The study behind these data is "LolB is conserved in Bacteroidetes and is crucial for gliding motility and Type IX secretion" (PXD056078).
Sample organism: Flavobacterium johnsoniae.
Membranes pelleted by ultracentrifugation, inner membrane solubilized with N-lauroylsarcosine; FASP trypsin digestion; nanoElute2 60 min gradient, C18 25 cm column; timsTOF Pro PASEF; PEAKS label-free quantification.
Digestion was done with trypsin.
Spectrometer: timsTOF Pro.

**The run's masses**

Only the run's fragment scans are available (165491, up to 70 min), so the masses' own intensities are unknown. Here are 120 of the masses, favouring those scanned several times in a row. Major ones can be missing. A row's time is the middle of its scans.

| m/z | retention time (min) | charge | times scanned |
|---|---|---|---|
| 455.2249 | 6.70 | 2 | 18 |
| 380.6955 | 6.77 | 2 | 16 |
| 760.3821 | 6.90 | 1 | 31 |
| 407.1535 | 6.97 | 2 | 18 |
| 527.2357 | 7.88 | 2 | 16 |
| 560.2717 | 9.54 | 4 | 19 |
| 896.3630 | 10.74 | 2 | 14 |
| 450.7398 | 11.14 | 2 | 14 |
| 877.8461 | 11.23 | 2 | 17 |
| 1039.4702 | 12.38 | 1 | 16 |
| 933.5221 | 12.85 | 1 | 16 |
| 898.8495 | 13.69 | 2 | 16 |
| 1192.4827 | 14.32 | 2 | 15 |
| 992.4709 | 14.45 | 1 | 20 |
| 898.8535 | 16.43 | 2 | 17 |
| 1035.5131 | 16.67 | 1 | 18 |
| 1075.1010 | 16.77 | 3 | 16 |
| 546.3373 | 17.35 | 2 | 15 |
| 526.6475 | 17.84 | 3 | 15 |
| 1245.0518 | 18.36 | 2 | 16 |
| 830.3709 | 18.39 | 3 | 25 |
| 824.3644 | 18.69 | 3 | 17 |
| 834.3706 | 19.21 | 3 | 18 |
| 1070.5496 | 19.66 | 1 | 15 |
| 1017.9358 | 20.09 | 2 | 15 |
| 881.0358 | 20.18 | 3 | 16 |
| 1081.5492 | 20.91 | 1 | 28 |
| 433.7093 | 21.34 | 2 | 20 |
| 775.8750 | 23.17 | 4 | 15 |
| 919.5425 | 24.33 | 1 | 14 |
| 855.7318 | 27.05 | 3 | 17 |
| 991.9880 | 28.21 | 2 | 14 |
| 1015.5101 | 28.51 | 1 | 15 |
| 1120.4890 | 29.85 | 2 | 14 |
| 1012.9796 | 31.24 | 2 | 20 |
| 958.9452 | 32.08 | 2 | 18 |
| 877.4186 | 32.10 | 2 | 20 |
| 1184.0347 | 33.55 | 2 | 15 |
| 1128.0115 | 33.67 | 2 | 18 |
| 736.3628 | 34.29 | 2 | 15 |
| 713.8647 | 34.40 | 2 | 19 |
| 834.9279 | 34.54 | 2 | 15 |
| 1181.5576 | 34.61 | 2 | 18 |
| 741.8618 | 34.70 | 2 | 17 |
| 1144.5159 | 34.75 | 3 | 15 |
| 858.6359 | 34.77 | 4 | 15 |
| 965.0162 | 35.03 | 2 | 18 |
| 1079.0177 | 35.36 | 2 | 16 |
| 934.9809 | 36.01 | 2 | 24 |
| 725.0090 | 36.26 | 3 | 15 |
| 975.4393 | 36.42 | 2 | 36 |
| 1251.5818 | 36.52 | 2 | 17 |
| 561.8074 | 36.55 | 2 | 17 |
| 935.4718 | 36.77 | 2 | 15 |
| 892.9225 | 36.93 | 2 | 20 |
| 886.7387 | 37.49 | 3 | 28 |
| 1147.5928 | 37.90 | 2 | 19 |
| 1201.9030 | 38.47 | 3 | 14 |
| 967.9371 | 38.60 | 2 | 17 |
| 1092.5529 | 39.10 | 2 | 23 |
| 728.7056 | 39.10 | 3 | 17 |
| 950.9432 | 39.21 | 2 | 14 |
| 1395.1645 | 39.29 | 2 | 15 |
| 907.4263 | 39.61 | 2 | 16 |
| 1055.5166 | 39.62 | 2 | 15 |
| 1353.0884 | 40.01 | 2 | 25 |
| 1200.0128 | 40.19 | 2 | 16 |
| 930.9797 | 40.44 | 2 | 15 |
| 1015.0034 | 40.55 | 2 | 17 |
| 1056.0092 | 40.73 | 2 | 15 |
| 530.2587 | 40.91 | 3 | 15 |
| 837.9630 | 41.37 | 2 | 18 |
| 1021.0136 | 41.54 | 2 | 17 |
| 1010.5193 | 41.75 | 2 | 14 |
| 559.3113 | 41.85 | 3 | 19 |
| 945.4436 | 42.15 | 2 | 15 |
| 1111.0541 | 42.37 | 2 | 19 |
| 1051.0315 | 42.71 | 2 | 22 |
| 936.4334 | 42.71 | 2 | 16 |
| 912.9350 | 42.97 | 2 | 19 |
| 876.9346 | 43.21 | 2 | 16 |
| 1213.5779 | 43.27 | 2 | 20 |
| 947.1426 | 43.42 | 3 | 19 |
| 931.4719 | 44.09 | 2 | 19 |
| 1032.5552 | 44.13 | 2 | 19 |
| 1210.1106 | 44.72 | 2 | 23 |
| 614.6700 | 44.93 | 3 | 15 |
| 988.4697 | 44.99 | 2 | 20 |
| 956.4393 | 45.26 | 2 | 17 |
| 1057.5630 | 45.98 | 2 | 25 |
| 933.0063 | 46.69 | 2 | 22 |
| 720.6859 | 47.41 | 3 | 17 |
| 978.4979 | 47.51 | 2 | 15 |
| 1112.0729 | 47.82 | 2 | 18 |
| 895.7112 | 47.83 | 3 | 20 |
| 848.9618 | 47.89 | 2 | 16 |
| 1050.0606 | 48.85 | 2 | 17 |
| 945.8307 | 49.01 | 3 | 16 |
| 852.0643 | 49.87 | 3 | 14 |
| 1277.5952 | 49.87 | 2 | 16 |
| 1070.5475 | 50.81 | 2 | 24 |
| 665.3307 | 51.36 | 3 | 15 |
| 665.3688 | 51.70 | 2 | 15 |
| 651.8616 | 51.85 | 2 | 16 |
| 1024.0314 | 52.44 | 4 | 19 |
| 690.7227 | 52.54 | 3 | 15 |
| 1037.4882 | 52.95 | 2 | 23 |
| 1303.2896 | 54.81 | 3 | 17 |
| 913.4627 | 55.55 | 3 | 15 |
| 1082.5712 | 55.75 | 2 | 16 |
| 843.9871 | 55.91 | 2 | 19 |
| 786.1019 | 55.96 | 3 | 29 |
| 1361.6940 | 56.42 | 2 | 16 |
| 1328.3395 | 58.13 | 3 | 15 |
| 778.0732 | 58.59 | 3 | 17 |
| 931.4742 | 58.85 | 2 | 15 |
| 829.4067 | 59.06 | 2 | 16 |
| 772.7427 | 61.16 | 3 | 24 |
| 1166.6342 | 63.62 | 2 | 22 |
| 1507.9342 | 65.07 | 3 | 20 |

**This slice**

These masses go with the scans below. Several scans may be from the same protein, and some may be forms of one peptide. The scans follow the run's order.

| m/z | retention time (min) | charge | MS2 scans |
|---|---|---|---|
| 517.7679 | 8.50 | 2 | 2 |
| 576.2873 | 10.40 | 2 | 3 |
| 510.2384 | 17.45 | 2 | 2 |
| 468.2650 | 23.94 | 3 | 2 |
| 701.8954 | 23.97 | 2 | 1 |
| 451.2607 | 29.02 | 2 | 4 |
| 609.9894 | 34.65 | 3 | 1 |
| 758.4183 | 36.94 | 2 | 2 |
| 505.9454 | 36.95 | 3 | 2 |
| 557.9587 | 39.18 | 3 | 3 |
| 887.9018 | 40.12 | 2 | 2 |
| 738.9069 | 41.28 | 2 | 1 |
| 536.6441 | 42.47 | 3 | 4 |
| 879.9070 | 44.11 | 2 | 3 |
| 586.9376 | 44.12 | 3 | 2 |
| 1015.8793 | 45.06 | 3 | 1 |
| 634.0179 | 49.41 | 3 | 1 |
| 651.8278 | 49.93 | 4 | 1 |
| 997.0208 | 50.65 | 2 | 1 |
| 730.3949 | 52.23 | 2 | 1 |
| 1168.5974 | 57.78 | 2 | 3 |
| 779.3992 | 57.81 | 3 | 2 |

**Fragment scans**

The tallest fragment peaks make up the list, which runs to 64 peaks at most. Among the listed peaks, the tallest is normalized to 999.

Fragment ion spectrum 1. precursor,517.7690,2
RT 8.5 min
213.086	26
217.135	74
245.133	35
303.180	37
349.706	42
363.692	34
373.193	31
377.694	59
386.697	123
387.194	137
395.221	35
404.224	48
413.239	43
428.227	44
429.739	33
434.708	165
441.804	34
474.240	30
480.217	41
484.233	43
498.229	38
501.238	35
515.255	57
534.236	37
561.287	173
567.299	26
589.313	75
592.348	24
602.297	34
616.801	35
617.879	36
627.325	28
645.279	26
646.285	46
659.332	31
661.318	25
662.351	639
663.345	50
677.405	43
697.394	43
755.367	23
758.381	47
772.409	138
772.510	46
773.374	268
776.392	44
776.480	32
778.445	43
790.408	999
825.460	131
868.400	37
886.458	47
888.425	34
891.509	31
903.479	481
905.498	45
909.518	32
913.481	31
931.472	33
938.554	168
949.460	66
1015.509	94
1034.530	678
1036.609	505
Assignments: 662.351 -> y5, 790.408 -> y6 +Q, 903.479 -> y7 +L, 245.133 -> b2 +ML, 373.193 -> b3 +Q, 474.240 -> b4 +T, 888.425 -> b7 +ERE, 772.409 -> y6-H2O, 773.374 -> y6-NH3, 386.697 -> y6-H2O^2, 387.194 -> y6-NH3^2, 886.458 -> y7-NH3, 217.135 -> a2, 1034.530 -> precursor
Peptide call: MLQTEREK
Confidence: more likely than not

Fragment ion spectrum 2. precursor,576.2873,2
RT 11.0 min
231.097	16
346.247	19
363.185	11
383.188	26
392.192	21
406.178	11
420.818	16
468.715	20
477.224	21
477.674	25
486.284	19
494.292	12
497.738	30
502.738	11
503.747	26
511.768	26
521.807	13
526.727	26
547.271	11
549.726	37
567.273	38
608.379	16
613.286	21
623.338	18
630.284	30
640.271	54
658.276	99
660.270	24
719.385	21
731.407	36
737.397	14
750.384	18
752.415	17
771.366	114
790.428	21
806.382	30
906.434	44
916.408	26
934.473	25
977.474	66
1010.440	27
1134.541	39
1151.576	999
Assignments: 494.292 -> y4, 623.338 -> y5 +E, 737.397 -> y6 +N, 511.768 -> y8^2 +ER, 658.276 -> b5, 771.366 -> b6 +I, 719.385 -> y6-H2O, 640.271 -> b5-H2O, 916.408 -> b7-H2O, 231.097 -> a2, 630.284 -> a5, 567.273 -> precursor-H2O^2, 1151.576 -> precursor
Peptide call: EERNEIYAK
Confidence: almost certain

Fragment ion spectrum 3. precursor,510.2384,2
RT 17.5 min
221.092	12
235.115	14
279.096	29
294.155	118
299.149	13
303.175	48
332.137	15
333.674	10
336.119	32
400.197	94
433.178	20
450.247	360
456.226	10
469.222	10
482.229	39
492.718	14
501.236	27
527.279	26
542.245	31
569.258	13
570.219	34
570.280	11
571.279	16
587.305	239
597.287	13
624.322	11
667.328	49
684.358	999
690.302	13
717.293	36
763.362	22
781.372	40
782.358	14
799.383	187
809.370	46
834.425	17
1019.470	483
Assignments: 303.175 -> y3 +GAR, 450.247 -> y4 +F, 587.305 -> y5 +H, 294.155 -> y5^2, 684.358 -> y6 +P, 799.383 -> y7 +D, 400.197 -> y7^2, 221.092 -> b2 +GY, 336.119 -> b3 +D, 433.178 -> b4 +P, 717.293 -> b6 +HF, 570.280 -> y5-NH3, 667.328 -> y6-NH3, 781.372 -> y7-H2O, 782.358 -> y7-NH3, 501.236 -> precursor-H2O^2, 1019.470 -> precursor, 279.096 -> int. YD
Peptide call: GYDPHFGAR
Confidence: almost certain

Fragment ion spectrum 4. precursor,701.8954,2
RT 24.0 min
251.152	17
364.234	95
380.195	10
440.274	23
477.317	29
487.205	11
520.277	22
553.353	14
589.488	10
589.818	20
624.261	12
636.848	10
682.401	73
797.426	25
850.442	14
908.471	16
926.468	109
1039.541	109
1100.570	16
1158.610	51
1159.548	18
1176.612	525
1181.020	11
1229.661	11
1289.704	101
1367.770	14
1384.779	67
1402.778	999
Assignments: 440.274 -> y3 +HKR, 553.353 -> y4 +L, 682.401 -> y5 +E, 797.426 -> y6 +D, 926.468 -> y7 +E, 1039.541 -> y8 +L, 520.277 -> y8^2, 1176.612 -> y9 +H, 1289.704 -> y10 +L, 364.234 -> b3 +LLH, 477.317 -> b4 +L, 850.442 -> b7 +EDE, 1100.570 -> b9 +LH, 908.471 -> y7-H2O, 1158.610 -> y9-H2O, 636.848 -> y10-NH3^2, 1402.778 -> precursor, 251.152 -> int. LH, 380.195 -> int. HLE, 487.205 -> int. LEDE
Peptide call: LLHLEDELHKR
Confidence: almost certain

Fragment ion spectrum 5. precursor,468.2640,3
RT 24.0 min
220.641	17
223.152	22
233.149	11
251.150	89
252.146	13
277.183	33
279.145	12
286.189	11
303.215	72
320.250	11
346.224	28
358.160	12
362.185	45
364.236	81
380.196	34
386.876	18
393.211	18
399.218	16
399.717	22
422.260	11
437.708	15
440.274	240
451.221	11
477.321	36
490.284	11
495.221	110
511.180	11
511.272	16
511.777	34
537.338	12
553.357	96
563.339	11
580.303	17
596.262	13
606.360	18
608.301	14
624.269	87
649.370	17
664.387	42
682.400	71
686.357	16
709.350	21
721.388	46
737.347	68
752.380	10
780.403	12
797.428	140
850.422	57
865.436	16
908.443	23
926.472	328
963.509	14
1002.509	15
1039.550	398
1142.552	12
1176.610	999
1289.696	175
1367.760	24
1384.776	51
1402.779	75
Same neutral mass as scan 4, at another charge and at about the same time. The peaks in common include scan 4's y3, y4, y5, y6, y7, y8, y9 and y10.
Assignments: 303.215 -> y2 +KR, 440.274 -> y3 +H, 220.641 -> y3^2, 553.357 -> y4 +L, 277.183 -> y4^2, 682.400 -> y5 +E, 797.428 -> y6 +D, 399.218 -> y6^2, 926.472 -> y7 +E, 1039.550 -> y8 +L, 1176.610 -> y9 +H, 1289.696 -> y10 +L, 364.236 -> b3 +LLH, 477.321 -> b4 +L, 606.360 -> b5 +E, 721.388 -> b6 +D, 850.422 -> b7 +E, 963.509 -> b8 +L, 286.189 -> y2-NH3, 422.260 -> y3-H2O, 664.387 -> y5-H2O, 780.403 -> y6-NH3, 511.272 -> y8-H2O^2, 580.303 -> y9-NH3^2, 346.224 -> b3-H2O, 1402.779 -> precursor, 251.150 -> int. LH, 358.160 -> int. LED, 362.185 -> int. HLE-H2O, 380.196 -> int. HLE, 495.221 -> int. HLED
Peptide call: LLHLEDELHKR
Confidence: almost certain

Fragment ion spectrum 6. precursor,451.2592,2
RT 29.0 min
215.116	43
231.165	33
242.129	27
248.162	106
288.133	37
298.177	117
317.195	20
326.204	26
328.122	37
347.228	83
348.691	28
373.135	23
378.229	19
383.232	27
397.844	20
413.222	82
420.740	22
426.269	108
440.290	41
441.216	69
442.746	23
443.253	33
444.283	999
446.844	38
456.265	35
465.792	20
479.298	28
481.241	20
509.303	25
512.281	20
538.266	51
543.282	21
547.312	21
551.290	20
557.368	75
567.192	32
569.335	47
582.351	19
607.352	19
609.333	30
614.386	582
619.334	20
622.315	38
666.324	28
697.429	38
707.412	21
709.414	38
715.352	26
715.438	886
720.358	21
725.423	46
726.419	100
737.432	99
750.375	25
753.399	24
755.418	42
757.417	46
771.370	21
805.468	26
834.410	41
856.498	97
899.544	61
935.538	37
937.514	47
Assignments: 248.162 -> y2 +TK, 347.228 -> y3 +V, 444.283 -> y4 +P, 557.368 -> y5 +I, 614.386 -> y6 +G, 715.438 -> y7 +T, 288.133 -> b2 +WT, 755.418 -> b7, 426.269 -> y4-H2O, 697.429 -> y7-H2O, 442.746 -> precursor-NH3^2, 298.177 -> int. PVT
Peptide call: WTGIPVTK
Confidence: almost certain

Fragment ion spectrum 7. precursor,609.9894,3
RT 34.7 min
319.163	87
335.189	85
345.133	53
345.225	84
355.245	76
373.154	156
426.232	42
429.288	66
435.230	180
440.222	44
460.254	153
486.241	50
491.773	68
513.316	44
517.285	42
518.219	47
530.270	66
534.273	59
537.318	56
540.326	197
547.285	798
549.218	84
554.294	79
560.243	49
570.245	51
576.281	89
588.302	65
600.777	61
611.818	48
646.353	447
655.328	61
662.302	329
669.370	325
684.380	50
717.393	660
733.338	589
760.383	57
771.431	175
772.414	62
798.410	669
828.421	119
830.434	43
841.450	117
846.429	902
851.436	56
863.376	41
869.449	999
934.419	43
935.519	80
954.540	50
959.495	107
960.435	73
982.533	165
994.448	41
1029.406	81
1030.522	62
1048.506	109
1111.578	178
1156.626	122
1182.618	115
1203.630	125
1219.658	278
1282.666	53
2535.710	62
Assignments: 345.225 -> y3 +AVR, 460.254 -> y4 +D, 547.285 -> y5 +S, 646.353 -> y6 +V, 717.393 -> y7 +A, 846.429 -> y8 +E, 355.245 -> b3 +RVV, 540.326 -> b5 +GQ, 669.370 -> b6 +E, 335.189 -> b6^2, 798.410 -> b7 +E, 869.449 -> b8 +A, 435.230 -> b8^2, 982.533 -> b9 +I, 491.773 -> b9^2, 1111.578 -> b10 +E, 1182.618 -> b11 +A, 828.421 -> y8-H2O, 851.436 -> b8-H2O, 841.450 -> a8, 954.540 -> a9
Peptide call: RVVGQEEAIEAVSDAVR
Confidence: almost certain

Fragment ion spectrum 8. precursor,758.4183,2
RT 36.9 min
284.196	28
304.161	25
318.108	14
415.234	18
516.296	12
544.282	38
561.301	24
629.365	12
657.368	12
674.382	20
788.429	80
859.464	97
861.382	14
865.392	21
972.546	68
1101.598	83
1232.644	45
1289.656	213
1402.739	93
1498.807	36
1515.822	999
Assignments: 304.161 -> y2 +ER, 561.301 -> y4 +KE, 674.382 -> y5 +L, 788.429 -> y6 +N, 859.464 -> y7 +A, 972.546 -> y8 +L, 1101.598 -> y9 +E, 1232.644 -> y10 +M, 1289.656 -> y11 +G, 1402.739 -> y12 +L, 284.196 -> b3 +ILG, 415.234 -> b4 +M, 544.282 -> b5 +E, 657.368 -> b6 +L, 1515.822 -> precursor
Peptide call: ILGMELANLKEER
Confidence: almost certain

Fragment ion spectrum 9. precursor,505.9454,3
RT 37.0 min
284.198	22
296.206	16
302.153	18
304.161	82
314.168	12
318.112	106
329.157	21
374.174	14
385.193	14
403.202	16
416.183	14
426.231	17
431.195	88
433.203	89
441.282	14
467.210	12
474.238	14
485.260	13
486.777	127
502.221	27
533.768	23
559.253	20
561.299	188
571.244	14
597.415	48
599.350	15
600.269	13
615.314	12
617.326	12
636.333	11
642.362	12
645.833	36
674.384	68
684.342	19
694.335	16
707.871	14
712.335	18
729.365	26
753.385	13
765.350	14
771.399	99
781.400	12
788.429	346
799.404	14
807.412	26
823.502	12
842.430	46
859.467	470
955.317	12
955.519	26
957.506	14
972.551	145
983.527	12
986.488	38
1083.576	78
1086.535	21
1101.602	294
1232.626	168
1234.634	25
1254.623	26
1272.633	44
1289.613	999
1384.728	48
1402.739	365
The same neutral mass as scan 8, at another charge and at about the same time. Shared peaks include that scan's y4, y5, y6, y7, y8, y9, y10 and y12.
Assignments: 304.161 -> y2 +ER, 433.203 -> y3 +E, 561.299 -> y4 +K, 674.384 -> y5 +L, 788.429 -> y6 +N, 859.467 -> y7 +A, 972.551 -> y8 +L, 486.777 -> y8^2, 1101.602 -> y9 +E, 1232.626 -> y10 +M, 1402.739 -> y12 +LG, 284.198 -> b3 +ILG, 842.430 -> b8, 955.519 -> b9 +L, 416.183 -> y3-NH3, 771.399 -> y6-NH3, 1083.576 -> y9-H2O, 1272.633 -> y11-NH3, 636.333 -> y11-H2O^2, 1384.728 -> y12-H2O, 302.153 -> int. LGM, 318.112 -> int. GME, 374.174 -> int. MEL, 431.195 -> int. LGME
Peptide call: ILGMELANLKEER
Confidence: almost certain

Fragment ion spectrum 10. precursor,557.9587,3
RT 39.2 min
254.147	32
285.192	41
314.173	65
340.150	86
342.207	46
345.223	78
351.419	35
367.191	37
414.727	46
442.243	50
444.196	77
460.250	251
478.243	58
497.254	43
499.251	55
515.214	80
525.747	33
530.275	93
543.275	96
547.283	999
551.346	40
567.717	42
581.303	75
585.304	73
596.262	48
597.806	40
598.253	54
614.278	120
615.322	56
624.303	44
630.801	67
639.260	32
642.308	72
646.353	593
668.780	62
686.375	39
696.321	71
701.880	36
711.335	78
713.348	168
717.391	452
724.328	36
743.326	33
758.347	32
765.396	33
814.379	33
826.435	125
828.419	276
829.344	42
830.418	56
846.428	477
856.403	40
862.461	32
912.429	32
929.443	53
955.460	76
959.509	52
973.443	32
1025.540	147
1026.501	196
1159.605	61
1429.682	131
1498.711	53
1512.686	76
Compared with scan 7, this peptide measures about 156.09 Da lighter. Recurring here: that scan's y3, y4, y5, y6, y7 and y8. Shifted by that mass: scan 7's b7 to 642.308 (b6 here), b8 to 713.348 (b7 here), b9 to 826.435 (b8 here).
Assignments: 345.223 -> y3 +AVR, 460.250 -> y4 +D, 547.283 -> y5 +S, 646.353 -> y6 +V, 717.391 -> y7 +A, 846.428 -> y8 +E, 959.509 -> y9 +I, 1159.605 -> y11 +EA, 642.308 -> b6, 713.348 -> b7 +A, 826.435 -> b8 +I, 955.460 -> b9 +E, 1026.501 -> b10 +A, 442.243 -> y4-H2O, 828.419 -> y8-H2O, 367.191 -> b4-NH3, 624.303 -> b6-H2O, 696.321 -> b7-NH3, 314.173 -> int. EAI
Peptide call: VVGQEEAIEAVSDAVR
Confidence: almost certain

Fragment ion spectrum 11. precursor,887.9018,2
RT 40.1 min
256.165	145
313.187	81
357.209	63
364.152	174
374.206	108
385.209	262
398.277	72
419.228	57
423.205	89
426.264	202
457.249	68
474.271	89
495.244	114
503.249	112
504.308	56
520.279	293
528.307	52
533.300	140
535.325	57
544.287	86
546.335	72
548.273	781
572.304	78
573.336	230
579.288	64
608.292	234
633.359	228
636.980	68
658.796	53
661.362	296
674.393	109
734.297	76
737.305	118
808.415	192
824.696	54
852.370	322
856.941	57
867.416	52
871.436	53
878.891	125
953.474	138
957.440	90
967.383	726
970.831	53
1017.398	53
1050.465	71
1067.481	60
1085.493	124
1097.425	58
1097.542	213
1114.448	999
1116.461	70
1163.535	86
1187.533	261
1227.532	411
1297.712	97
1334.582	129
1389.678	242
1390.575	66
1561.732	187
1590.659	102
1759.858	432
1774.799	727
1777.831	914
Assignments: 423.205 -> y3 +M[Oxidation]TR, 608.292 -> y5 +NA, 967.383 -> y8 +DDE, 1114.448 -> y9 +F, 1227.532 -> y10 +L, 1390.575 -> y11 +Y, 1590.659 -> y13 +AE, 852.370 -> y14^2 +L, 256.165 -> b3 +ALA, 385.209 -> b4 +E, 548.273 -> b5 +Y, 661.362 -> b6 +L, 808.415 -> b7 +F, 544.287 -> y5-CH4SO, 1097.425 -> y9-NH3, 1163.535 -> y10-CH4SO, 1334.582 -> b12-H2O, 520.279 -> a5, 633.359 -> a6, 878.891 -> precursor-H2O^2, 1774.799 -> precursor, 364.152 -> int. AEY
Peptide call: ALAEYLFDDENAM[Oxidation]TR
Confidence: almost certain

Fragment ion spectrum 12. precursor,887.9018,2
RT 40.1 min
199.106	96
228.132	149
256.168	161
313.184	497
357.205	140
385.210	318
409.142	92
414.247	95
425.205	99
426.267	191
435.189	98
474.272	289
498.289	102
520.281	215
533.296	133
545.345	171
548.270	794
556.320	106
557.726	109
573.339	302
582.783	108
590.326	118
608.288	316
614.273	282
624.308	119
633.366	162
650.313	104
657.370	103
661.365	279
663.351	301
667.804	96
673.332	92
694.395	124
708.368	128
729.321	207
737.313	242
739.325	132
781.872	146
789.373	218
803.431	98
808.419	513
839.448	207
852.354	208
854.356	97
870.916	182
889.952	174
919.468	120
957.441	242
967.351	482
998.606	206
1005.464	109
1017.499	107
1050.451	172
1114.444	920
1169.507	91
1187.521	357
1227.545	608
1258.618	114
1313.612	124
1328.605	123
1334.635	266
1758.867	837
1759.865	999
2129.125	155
Same precursor as scan 11 and at about the same time. Recurring here: scan 11's b3, b4, b5, b6, b7, y5, y9 and y10.
Assignments: 608.288 -> y5, 737.313 -> y6 +E, 852.354 -> y7 +D, 1114.444 -> y9 +FD, 557.726 -> y9^2, 1227.545 -> y10 +L, 614.273 -> y10^2, 256.168 -> b3 +ALA, 385.210 -> b4 +E, 548.270 -> b5 +Y, 661.365 -> b6 +L, 808.419 -> b7 +F, 673.332 -> y6-CH4SO, 1050.451 -> y9-CH4SO, 520.281 -> a5, 633.366 -> a6
Peptide call: ALAEYLFDDENAM[Oxidation]TR
Confidence: almost certain

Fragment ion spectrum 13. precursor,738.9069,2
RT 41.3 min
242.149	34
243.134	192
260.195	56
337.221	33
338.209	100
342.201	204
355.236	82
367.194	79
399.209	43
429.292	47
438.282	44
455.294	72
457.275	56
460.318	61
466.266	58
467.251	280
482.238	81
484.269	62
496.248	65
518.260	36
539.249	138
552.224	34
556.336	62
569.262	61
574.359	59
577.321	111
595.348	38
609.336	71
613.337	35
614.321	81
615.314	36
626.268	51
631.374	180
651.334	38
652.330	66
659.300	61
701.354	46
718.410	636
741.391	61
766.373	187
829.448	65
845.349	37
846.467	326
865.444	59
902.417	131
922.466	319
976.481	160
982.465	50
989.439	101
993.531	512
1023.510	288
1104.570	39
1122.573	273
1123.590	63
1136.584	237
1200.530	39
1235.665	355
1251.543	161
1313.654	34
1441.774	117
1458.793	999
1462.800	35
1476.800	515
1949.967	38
Assignments: 260.195 -> y2 +IK, 460.318 -> y4 +SL, 574.359 -> y5 +N, 631.374 -> y6 +G, 718.410 -> y7 +S, 846.467 -> y8 +Q, 993.531 -> y9 +F, 1122.573 -> y10 +E, 1235.665 -> y11 +L, 242.149 -> b2 +QL, 355.236 -> b3 +L, 484.269 -> b4 +E, 556.336 -> y5-H2O, 829.448 -> y8-NH3, 1104.570 -> y10-H2O, 609.336 -> y11-H2O^2, 337.221 -> b3-H2O, 338.209 -> b3-NH3, 466.266 -> b4-H2O, 467.251 -> b4-NH3, 613.337 -> b5-H2O, 614.321 -> b5-NH3, 741.391 -> b6-H2O, 1313.654 -> b12-NH3, 1476.800 -> precursor, 518.260 -> int. LEFQ
Peptide call: QLLEFQSGNSLIK
Confidence: almost certain
Another precursor seems to contribute: EIVLTGVNIGDYGK, 2+, precursor 739.40. Ions: 243.134 -> b2, 342.201 -> b3, 367.194 -> y3, 652.330 -> y6, 766.373 -> y7, 865.444 -> y8, 922.466 -> y9, 1023.510 -> y10

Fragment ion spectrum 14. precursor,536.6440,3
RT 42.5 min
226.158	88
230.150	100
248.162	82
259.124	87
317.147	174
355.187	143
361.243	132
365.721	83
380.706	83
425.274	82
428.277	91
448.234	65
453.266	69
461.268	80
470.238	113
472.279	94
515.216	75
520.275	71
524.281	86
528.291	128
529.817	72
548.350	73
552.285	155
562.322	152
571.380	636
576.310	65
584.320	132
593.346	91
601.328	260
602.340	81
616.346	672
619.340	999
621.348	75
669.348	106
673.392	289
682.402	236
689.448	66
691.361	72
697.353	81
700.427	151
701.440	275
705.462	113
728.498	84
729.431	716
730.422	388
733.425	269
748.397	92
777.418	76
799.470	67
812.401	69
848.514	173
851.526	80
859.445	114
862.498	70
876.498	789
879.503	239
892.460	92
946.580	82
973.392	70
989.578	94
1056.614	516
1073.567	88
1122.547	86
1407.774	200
Assignments: 461.268 -> y5, 562.322 -> y6 +T, 619.340 -> y7 +G, 879.503 -> y9 +FL, 226.158 -> b2 +KP, 616.346 -> b6, 729.431 -> b7 +L, 876.498 -> b8 +F, 989.578 -> b9 +L, 601.328 -> y7-H2O, 701.440 -> a7, 317.147 -> int. GTTG
Peptide call: KPVGSFLFLGTTGVGK
Confidence: highly likely

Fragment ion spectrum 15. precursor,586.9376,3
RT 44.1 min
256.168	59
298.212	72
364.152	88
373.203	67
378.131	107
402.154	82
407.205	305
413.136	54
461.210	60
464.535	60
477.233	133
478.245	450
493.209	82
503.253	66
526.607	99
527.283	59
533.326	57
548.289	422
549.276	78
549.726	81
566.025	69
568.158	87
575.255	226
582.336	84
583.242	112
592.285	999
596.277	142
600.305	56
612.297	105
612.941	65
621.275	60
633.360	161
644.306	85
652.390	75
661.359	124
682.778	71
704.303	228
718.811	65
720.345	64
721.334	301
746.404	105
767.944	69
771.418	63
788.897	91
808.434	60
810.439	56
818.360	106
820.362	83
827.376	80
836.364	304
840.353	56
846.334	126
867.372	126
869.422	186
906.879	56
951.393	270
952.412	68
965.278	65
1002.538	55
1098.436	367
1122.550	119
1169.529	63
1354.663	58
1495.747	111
Against scan 11, this peptide measures about 16.00 Da lighter. Recurring here: that scan's b3, b6 and b7. Moved by the same mass: scan 11's y3 to 407.205, y5 to 592.285, y8 to 951.393, y9 to 1098.436.
Assignments: 407.205 -> y3 +MTR, 478.245 -> y4 +A, 592.285 -> y5 +N, 721.334 -> y6 +E, 836.364 -> y7 +D, 951.393 -> y8 +D, 1098.436 -> y9 +F, 549.726 -> y9^2, 256.168 -> b3 +ALA, 661.359 -> b6 +EYL, 808.434 -> b7 +F, 461.210 -> y4-NH3, 575.255 -> y5-NH3, 704.303 -> y6-NH3, 818.360 -> y7-H2O, 633.360 -> a6, 364.152 -> int. AEY, 378.131 -> int. FDD
Peptide call: ALAEYLFDDENAMTR
Confidence: almost certain

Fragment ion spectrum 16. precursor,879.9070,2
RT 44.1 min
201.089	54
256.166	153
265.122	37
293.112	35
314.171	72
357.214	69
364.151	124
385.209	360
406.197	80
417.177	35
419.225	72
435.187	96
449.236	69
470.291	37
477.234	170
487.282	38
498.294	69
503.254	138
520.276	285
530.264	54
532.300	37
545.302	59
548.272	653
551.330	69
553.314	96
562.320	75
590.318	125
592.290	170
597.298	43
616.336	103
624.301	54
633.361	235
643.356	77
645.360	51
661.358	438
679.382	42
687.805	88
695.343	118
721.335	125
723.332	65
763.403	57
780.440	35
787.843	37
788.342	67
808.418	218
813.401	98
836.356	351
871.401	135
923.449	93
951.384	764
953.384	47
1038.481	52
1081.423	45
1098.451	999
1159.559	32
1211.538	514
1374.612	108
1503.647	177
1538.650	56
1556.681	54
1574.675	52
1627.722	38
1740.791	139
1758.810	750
Same neutral mass as scan 15, in a different charge state and at about the same time. Shared peaks include scan 15's b3, b6, b7, y5, y6, y7, y8 and y9.
Assignments: 592.290 -> y5, 721.335 -> y6 +E, 836.356 -> y7 +D, 951.384 -> y8 +D, 1098.451 -> y9 +F, 1211.538 -> y10 +L, 1374.612 -> y11 +Y, 687.805 -> y11^2, 1503.647 -> y12 +E, 1574.675 -> y13 +A, 787.843 -> y13^2, 256.166 -> b3 +ALA, 385.209 -> b4 +E, 548.272 -> b5 +Y, 661.358 -> b6 +L, 808.418 -> b7 +F, 923.449 -> b8 +D, 1038.481 -> b9 +D, 1081.423 -> y9-NH3, 1556.681 -> y13-H2O, 530.264 -> b5-H2O, 357.214 -> a4, 520.276 -> a5, 633.361 -> a6, 871.401 -> precursor-NH3^2, 1758.810 -> precursor, 201.089 -> int. AE, 293.112 -> int. EY, 314.171 -> int. LAE, 364.151 -> int. AEY, 406.197 -> int. EYL, 477.234 -> int. LAEY, 788.342 -> y13^2 13C
Peptide call: ALAEYLFDDENAMTR
Confidence: almost certain

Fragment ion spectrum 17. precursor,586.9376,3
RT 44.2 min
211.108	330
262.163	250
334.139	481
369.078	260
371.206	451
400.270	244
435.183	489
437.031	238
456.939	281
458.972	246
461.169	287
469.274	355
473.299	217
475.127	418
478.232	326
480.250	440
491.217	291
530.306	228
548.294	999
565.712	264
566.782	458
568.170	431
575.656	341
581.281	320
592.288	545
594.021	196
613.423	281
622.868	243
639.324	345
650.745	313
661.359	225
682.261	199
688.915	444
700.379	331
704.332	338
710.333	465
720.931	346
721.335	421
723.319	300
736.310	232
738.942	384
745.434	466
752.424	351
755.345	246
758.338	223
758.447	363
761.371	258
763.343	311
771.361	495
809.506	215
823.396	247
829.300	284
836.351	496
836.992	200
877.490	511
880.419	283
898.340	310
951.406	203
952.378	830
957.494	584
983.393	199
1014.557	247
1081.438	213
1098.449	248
The same precursor as scan 15 and at about the same time. The peaks in common include scan 15's b6, y5, y6, y7 and y9.
Assignments: 592.288 -> y5, 721.335 -> y6 +E, 836.351 -> y7 +D, 1098.449 -> y9 +FD, 661.359 -> b6, 1081.438 -> y9-NH3
Peptide call: ALAEYLFDDENAMTR
Confidence: highly likely

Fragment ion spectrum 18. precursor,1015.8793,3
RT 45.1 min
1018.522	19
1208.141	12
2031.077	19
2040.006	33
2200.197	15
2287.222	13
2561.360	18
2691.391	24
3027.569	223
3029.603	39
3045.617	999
Relative to scan 13, the neutral mass is about 1568.82 Da heavier. Shifted by that mass: scan 13's y6 to 2200.197 (y20 here), y7 to 2287.222 (y21 here), y10 to 2691.391 (y24 here).
Assignments: 2200.197 -> y20, 2287.222 -> y21 +S, 1208.141 -> y22^2 +Q, 2691.391 -> y24 +EF, 3045.617 -> precursor
Peptide call: QLLEFQSGNSLIKEEVTREDIAEVVAK
Confidence: about even

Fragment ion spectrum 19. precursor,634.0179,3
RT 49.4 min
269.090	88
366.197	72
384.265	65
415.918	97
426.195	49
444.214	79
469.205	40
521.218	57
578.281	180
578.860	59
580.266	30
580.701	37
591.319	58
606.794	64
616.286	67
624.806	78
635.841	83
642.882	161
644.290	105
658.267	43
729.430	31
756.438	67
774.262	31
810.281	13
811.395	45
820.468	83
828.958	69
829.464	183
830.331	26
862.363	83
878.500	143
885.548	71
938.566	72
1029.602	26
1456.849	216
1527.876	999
Assignments: 885.548 -> y8, 642.882 -> y12^2, 1456.849 -> y14 +AT, 1527.876 -> y15 +A, 828.958 -> y16^2 +E, 878.500 -> y17^2 +V, 444.214 -> b5, 616.286 -> b7 +AT, 426.195 -> b5-H2O
Peptide call: GSVEAATEAAKNEVLGLLK
Confidence: highly likely

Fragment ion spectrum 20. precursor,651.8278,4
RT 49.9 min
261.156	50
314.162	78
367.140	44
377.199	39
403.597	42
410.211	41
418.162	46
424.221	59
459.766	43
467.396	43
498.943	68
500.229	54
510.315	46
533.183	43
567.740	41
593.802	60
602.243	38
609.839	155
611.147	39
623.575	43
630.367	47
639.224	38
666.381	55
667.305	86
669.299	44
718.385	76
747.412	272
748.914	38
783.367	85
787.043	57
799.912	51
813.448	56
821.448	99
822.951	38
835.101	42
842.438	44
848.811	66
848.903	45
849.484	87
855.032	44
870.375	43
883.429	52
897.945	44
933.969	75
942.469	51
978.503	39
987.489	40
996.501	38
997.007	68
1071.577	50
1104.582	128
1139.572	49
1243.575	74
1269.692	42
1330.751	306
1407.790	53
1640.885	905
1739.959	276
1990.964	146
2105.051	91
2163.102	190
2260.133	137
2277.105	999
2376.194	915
Assignments: 667.305 -> y5, 942.469 -> y7 +FK, 783.367 -> y12^2, 996.501 -> y16^2, 2105.051 -> y17 +I, 2277.105 -> y19 +DG, 2376.194 -> y20 +V, 500.229 -> b5, 987.489 -> y16-H2O^2, 2260.133 -> y19-NH3, 997.007 -> y16^2 13C
Peptide call: DIVDGIQAVKHEIEDFKYEAER
Confidence: highly likely
Another precursor seems to contribute: DVVFYLIGIRPEYQNK, 3+, precursor 652.02. Ions: 261.156 -> y2, 1104.582 -> y9, 1330.751 -> y11, 1640.885 -> y13, 1739.959 -> y14

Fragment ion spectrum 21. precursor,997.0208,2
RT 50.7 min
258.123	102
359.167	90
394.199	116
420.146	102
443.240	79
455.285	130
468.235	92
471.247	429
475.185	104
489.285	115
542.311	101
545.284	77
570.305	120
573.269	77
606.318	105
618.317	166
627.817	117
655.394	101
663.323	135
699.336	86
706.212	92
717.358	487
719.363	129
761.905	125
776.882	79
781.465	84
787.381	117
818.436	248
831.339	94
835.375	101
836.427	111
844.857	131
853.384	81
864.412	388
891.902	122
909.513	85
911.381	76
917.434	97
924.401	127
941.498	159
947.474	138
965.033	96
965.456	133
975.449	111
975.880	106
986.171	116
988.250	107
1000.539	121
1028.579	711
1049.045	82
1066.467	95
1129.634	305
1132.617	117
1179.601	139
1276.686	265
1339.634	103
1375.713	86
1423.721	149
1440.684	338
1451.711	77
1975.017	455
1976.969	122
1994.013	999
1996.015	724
Assignments: 489.285 -> y4, 618.317 -> y5 +E, 818.436 -> y7 +TV, 1028.579 -> y9 +PL, 1129.634 -> y10 +T, 1276.686 -> y11 +F, 1423.721 -> y12 +M[Oxidation], 761.905 -> y13^2 +V, 471.247 -> b4, 570.305 -> b5 +V, 717.358 -> b6 +M[Oxidation], 864.412 -> b7 +F, 965.456 -> b8 +T, 1375.713 -> b12, 699.336 -> b6-H2O
Peptide call: IDEIVM[Oxidation]FTPLTVENISR
Confidence: almost certain

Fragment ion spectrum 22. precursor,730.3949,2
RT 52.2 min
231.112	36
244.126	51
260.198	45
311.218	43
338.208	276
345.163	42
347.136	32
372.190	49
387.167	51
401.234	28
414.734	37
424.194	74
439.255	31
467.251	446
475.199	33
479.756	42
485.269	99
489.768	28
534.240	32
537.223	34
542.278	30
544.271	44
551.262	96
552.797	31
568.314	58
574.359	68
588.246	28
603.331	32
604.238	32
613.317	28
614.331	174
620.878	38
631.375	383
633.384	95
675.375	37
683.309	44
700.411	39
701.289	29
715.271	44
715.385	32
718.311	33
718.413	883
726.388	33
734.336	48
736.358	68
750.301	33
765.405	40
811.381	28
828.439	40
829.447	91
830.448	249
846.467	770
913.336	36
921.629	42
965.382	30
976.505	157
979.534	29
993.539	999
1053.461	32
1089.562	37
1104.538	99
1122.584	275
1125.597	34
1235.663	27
Relative to scan 13, the neutral mass is about 17.02 Da lighter. Recurring here: that scan's y2, y5, y6, y7, y8, y9, y10 and y11. Moved by the same mass: scan 13's b3 to 338.208, b4 to 467.251.
Assignments: 260.198 -> y2 +IK, 574.359 -> y5 +NSL, 631.375 -> y6 +G, 718.413 -> y7 +S, 846.467 -> y8 +Q, 993.539 -> y9 +F, 1122.584 -> y10 +E, 1235.663 -> y11 +L, 338.208 -> b3 +[Gln->pyro-Glu]-QLL, 467.251 -> b4 +E, 700.411 -> y7-H2O, 829.447 -> y8-NH3, 414.734 -> y8-H2O^2, 976.505 -> y9-NH3, 552.797 -> y10-H2O^2, 439.255 -> a4, 372.190 -> int. GNSL
Peptide call: [Gln->pyro-Glu]-QLLEFQSGNSLIK
Confidence: almost certain

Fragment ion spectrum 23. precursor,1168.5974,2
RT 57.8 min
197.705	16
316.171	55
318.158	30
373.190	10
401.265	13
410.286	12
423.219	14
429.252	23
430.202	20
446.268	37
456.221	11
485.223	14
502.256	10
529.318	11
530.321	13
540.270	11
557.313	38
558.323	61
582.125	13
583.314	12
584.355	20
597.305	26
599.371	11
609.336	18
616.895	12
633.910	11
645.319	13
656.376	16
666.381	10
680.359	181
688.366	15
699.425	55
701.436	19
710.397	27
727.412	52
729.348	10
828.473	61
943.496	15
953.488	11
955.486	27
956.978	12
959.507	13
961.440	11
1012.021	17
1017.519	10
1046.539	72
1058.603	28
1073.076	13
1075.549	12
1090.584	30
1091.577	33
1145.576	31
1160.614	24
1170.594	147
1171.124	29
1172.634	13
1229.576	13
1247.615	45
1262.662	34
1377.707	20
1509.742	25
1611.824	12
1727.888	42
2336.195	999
Assignments: 446.268 -> y4, 609.336 -> y5 +Y, 680.359 -> y6 +A, 1090.584 -> y10, 1262.662 -> y12 +AT, 1377.707 -> y13 +D, 1046.539 -> y20^2, 316.171 -> b3 +MLA, 429.252 -> b4 +L, 557.313 -> b5 +Q, 727.412 -> b7 +GI, 828.473 -> b8 +T, 959.507 -> b9 +M, 1145.576 -> b11 +DA, 1727.888 -> b17, 597.305 -> b6-NH3, 710.397 -> b7-NH3, 1229.576 -> b12-NH3, 529.318 -> a5, 699.425 -> a7, 2336.195 -> precursor
Peptide call: MLALQGITMDATPEAIAYLADK
Confidence: almost certain

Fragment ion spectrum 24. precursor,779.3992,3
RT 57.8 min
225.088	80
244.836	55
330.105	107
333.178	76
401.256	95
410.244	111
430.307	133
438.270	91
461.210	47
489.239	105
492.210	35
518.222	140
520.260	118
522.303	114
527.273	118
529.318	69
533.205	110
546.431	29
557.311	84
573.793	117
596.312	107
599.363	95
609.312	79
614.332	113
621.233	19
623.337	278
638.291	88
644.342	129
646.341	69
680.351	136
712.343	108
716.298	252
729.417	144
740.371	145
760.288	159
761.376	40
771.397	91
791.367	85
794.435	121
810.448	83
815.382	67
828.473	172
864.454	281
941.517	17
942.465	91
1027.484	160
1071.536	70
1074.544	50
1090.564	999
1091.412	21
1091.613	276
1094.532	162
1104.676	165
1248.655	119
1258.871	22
The same neutral mass as scan 23, in a different charge state and at about the same time. Shared peaks include scan 23's b5, b8, y6 and y10.
Assignments: 333.178 -> y3 +ADK, 680.351 -> y6 +AYL, 1090.564 -> y10, 596.312 -> y11^2 +T, 557.311 -> b5, 614.332 -> b6 +G, 828.473 -> b8 +IT, 1074.544 -> b10 +MD, 810.448 -> b8-H2O, 942.465 -> b9-NH3, 529.318 -> a5
Peptide call: MLALQGITMDATPEAIAYLADK
Confidence: highly likely

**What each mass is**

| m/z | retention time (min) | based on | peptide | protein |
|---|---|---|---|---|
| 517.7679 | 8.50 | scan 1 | MLQTEREK (uncertain) | clpB, if the peptide is right |
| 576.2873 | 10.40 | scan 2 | EERNEIYAK | clpB |
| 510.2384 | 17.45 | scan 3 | GYDPHFGAR | clpB |
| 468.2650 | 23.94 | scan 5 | LLHLEDELHKR | clpB |
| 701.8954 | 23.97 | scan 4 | LLHLEDELHKR | clpB |
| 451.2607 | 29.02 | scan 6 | WTGIPVTK | clpB |
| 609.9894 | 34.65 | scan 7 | RVVGQEEAIEAVSDAVR | clpB |
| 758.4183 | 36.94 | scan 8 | ILGMELANLKEER | clpB |
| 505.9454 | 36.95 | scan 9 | ILGMELANLKEER | clpB |
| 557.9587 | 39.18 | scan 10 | VVGQEEAIEAVSDAVR | clpB |
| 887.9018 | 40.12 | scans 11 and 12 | ALAEYLFDDENAM[Oxidation]TR | clpB |
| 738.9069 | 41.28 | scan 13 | QLLEFQSGNSLIK | clpB |
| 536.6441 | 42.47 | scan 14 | KPVGSFLFLGTTGVGK | clpB |
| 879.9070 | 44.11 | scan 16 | ALAEYLFDDENAMTR | clpB |
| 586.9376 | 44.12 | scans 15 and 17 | ALAEYLFDDENAMTR | clpB |
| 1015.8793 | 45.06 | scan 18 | QLLEFQSGNSLIKEEVTREDIAEVVAK (uncertain) | clpB, if the peptide is right |
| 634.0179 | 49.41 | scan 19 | GSVEAATEAAKNEVLGLLK | clpB |
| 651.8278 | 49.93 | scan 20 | DIVDGIQAVKHEIEDFKYEAER | clpB |
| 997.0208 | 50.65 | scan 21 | IDEIVM[Oxidation]FTPLTVENISR | clpB |
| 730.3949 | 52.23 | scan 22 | [Gln->pyro-Glu]-QLLEFQSGNSLIK | clpB |
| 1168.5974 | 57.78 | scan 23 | MLALQGITMDATPEAIAYLADK | clpB |
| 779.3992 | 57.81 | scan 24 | MLALQGITMDATPEAIAYLADK | clpB |

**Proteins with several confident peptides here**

- Scans 2, 3, 4, 5, 6, 7, 8, 9, 10, 11, 12, 13, 14, 15, 16, 17, 19, 20, 21, 22, 23 and 24: 14 peptides of Chaperone protein ClpB (clpB, A5FED1). These scans cover residues 438-456, 462-483, 514-526, 541-548, 557-583, 594-609, 615-629, 732-750, 761-777 and 789-819 of its 867 residues. Scans 1 and 18 may belong here too.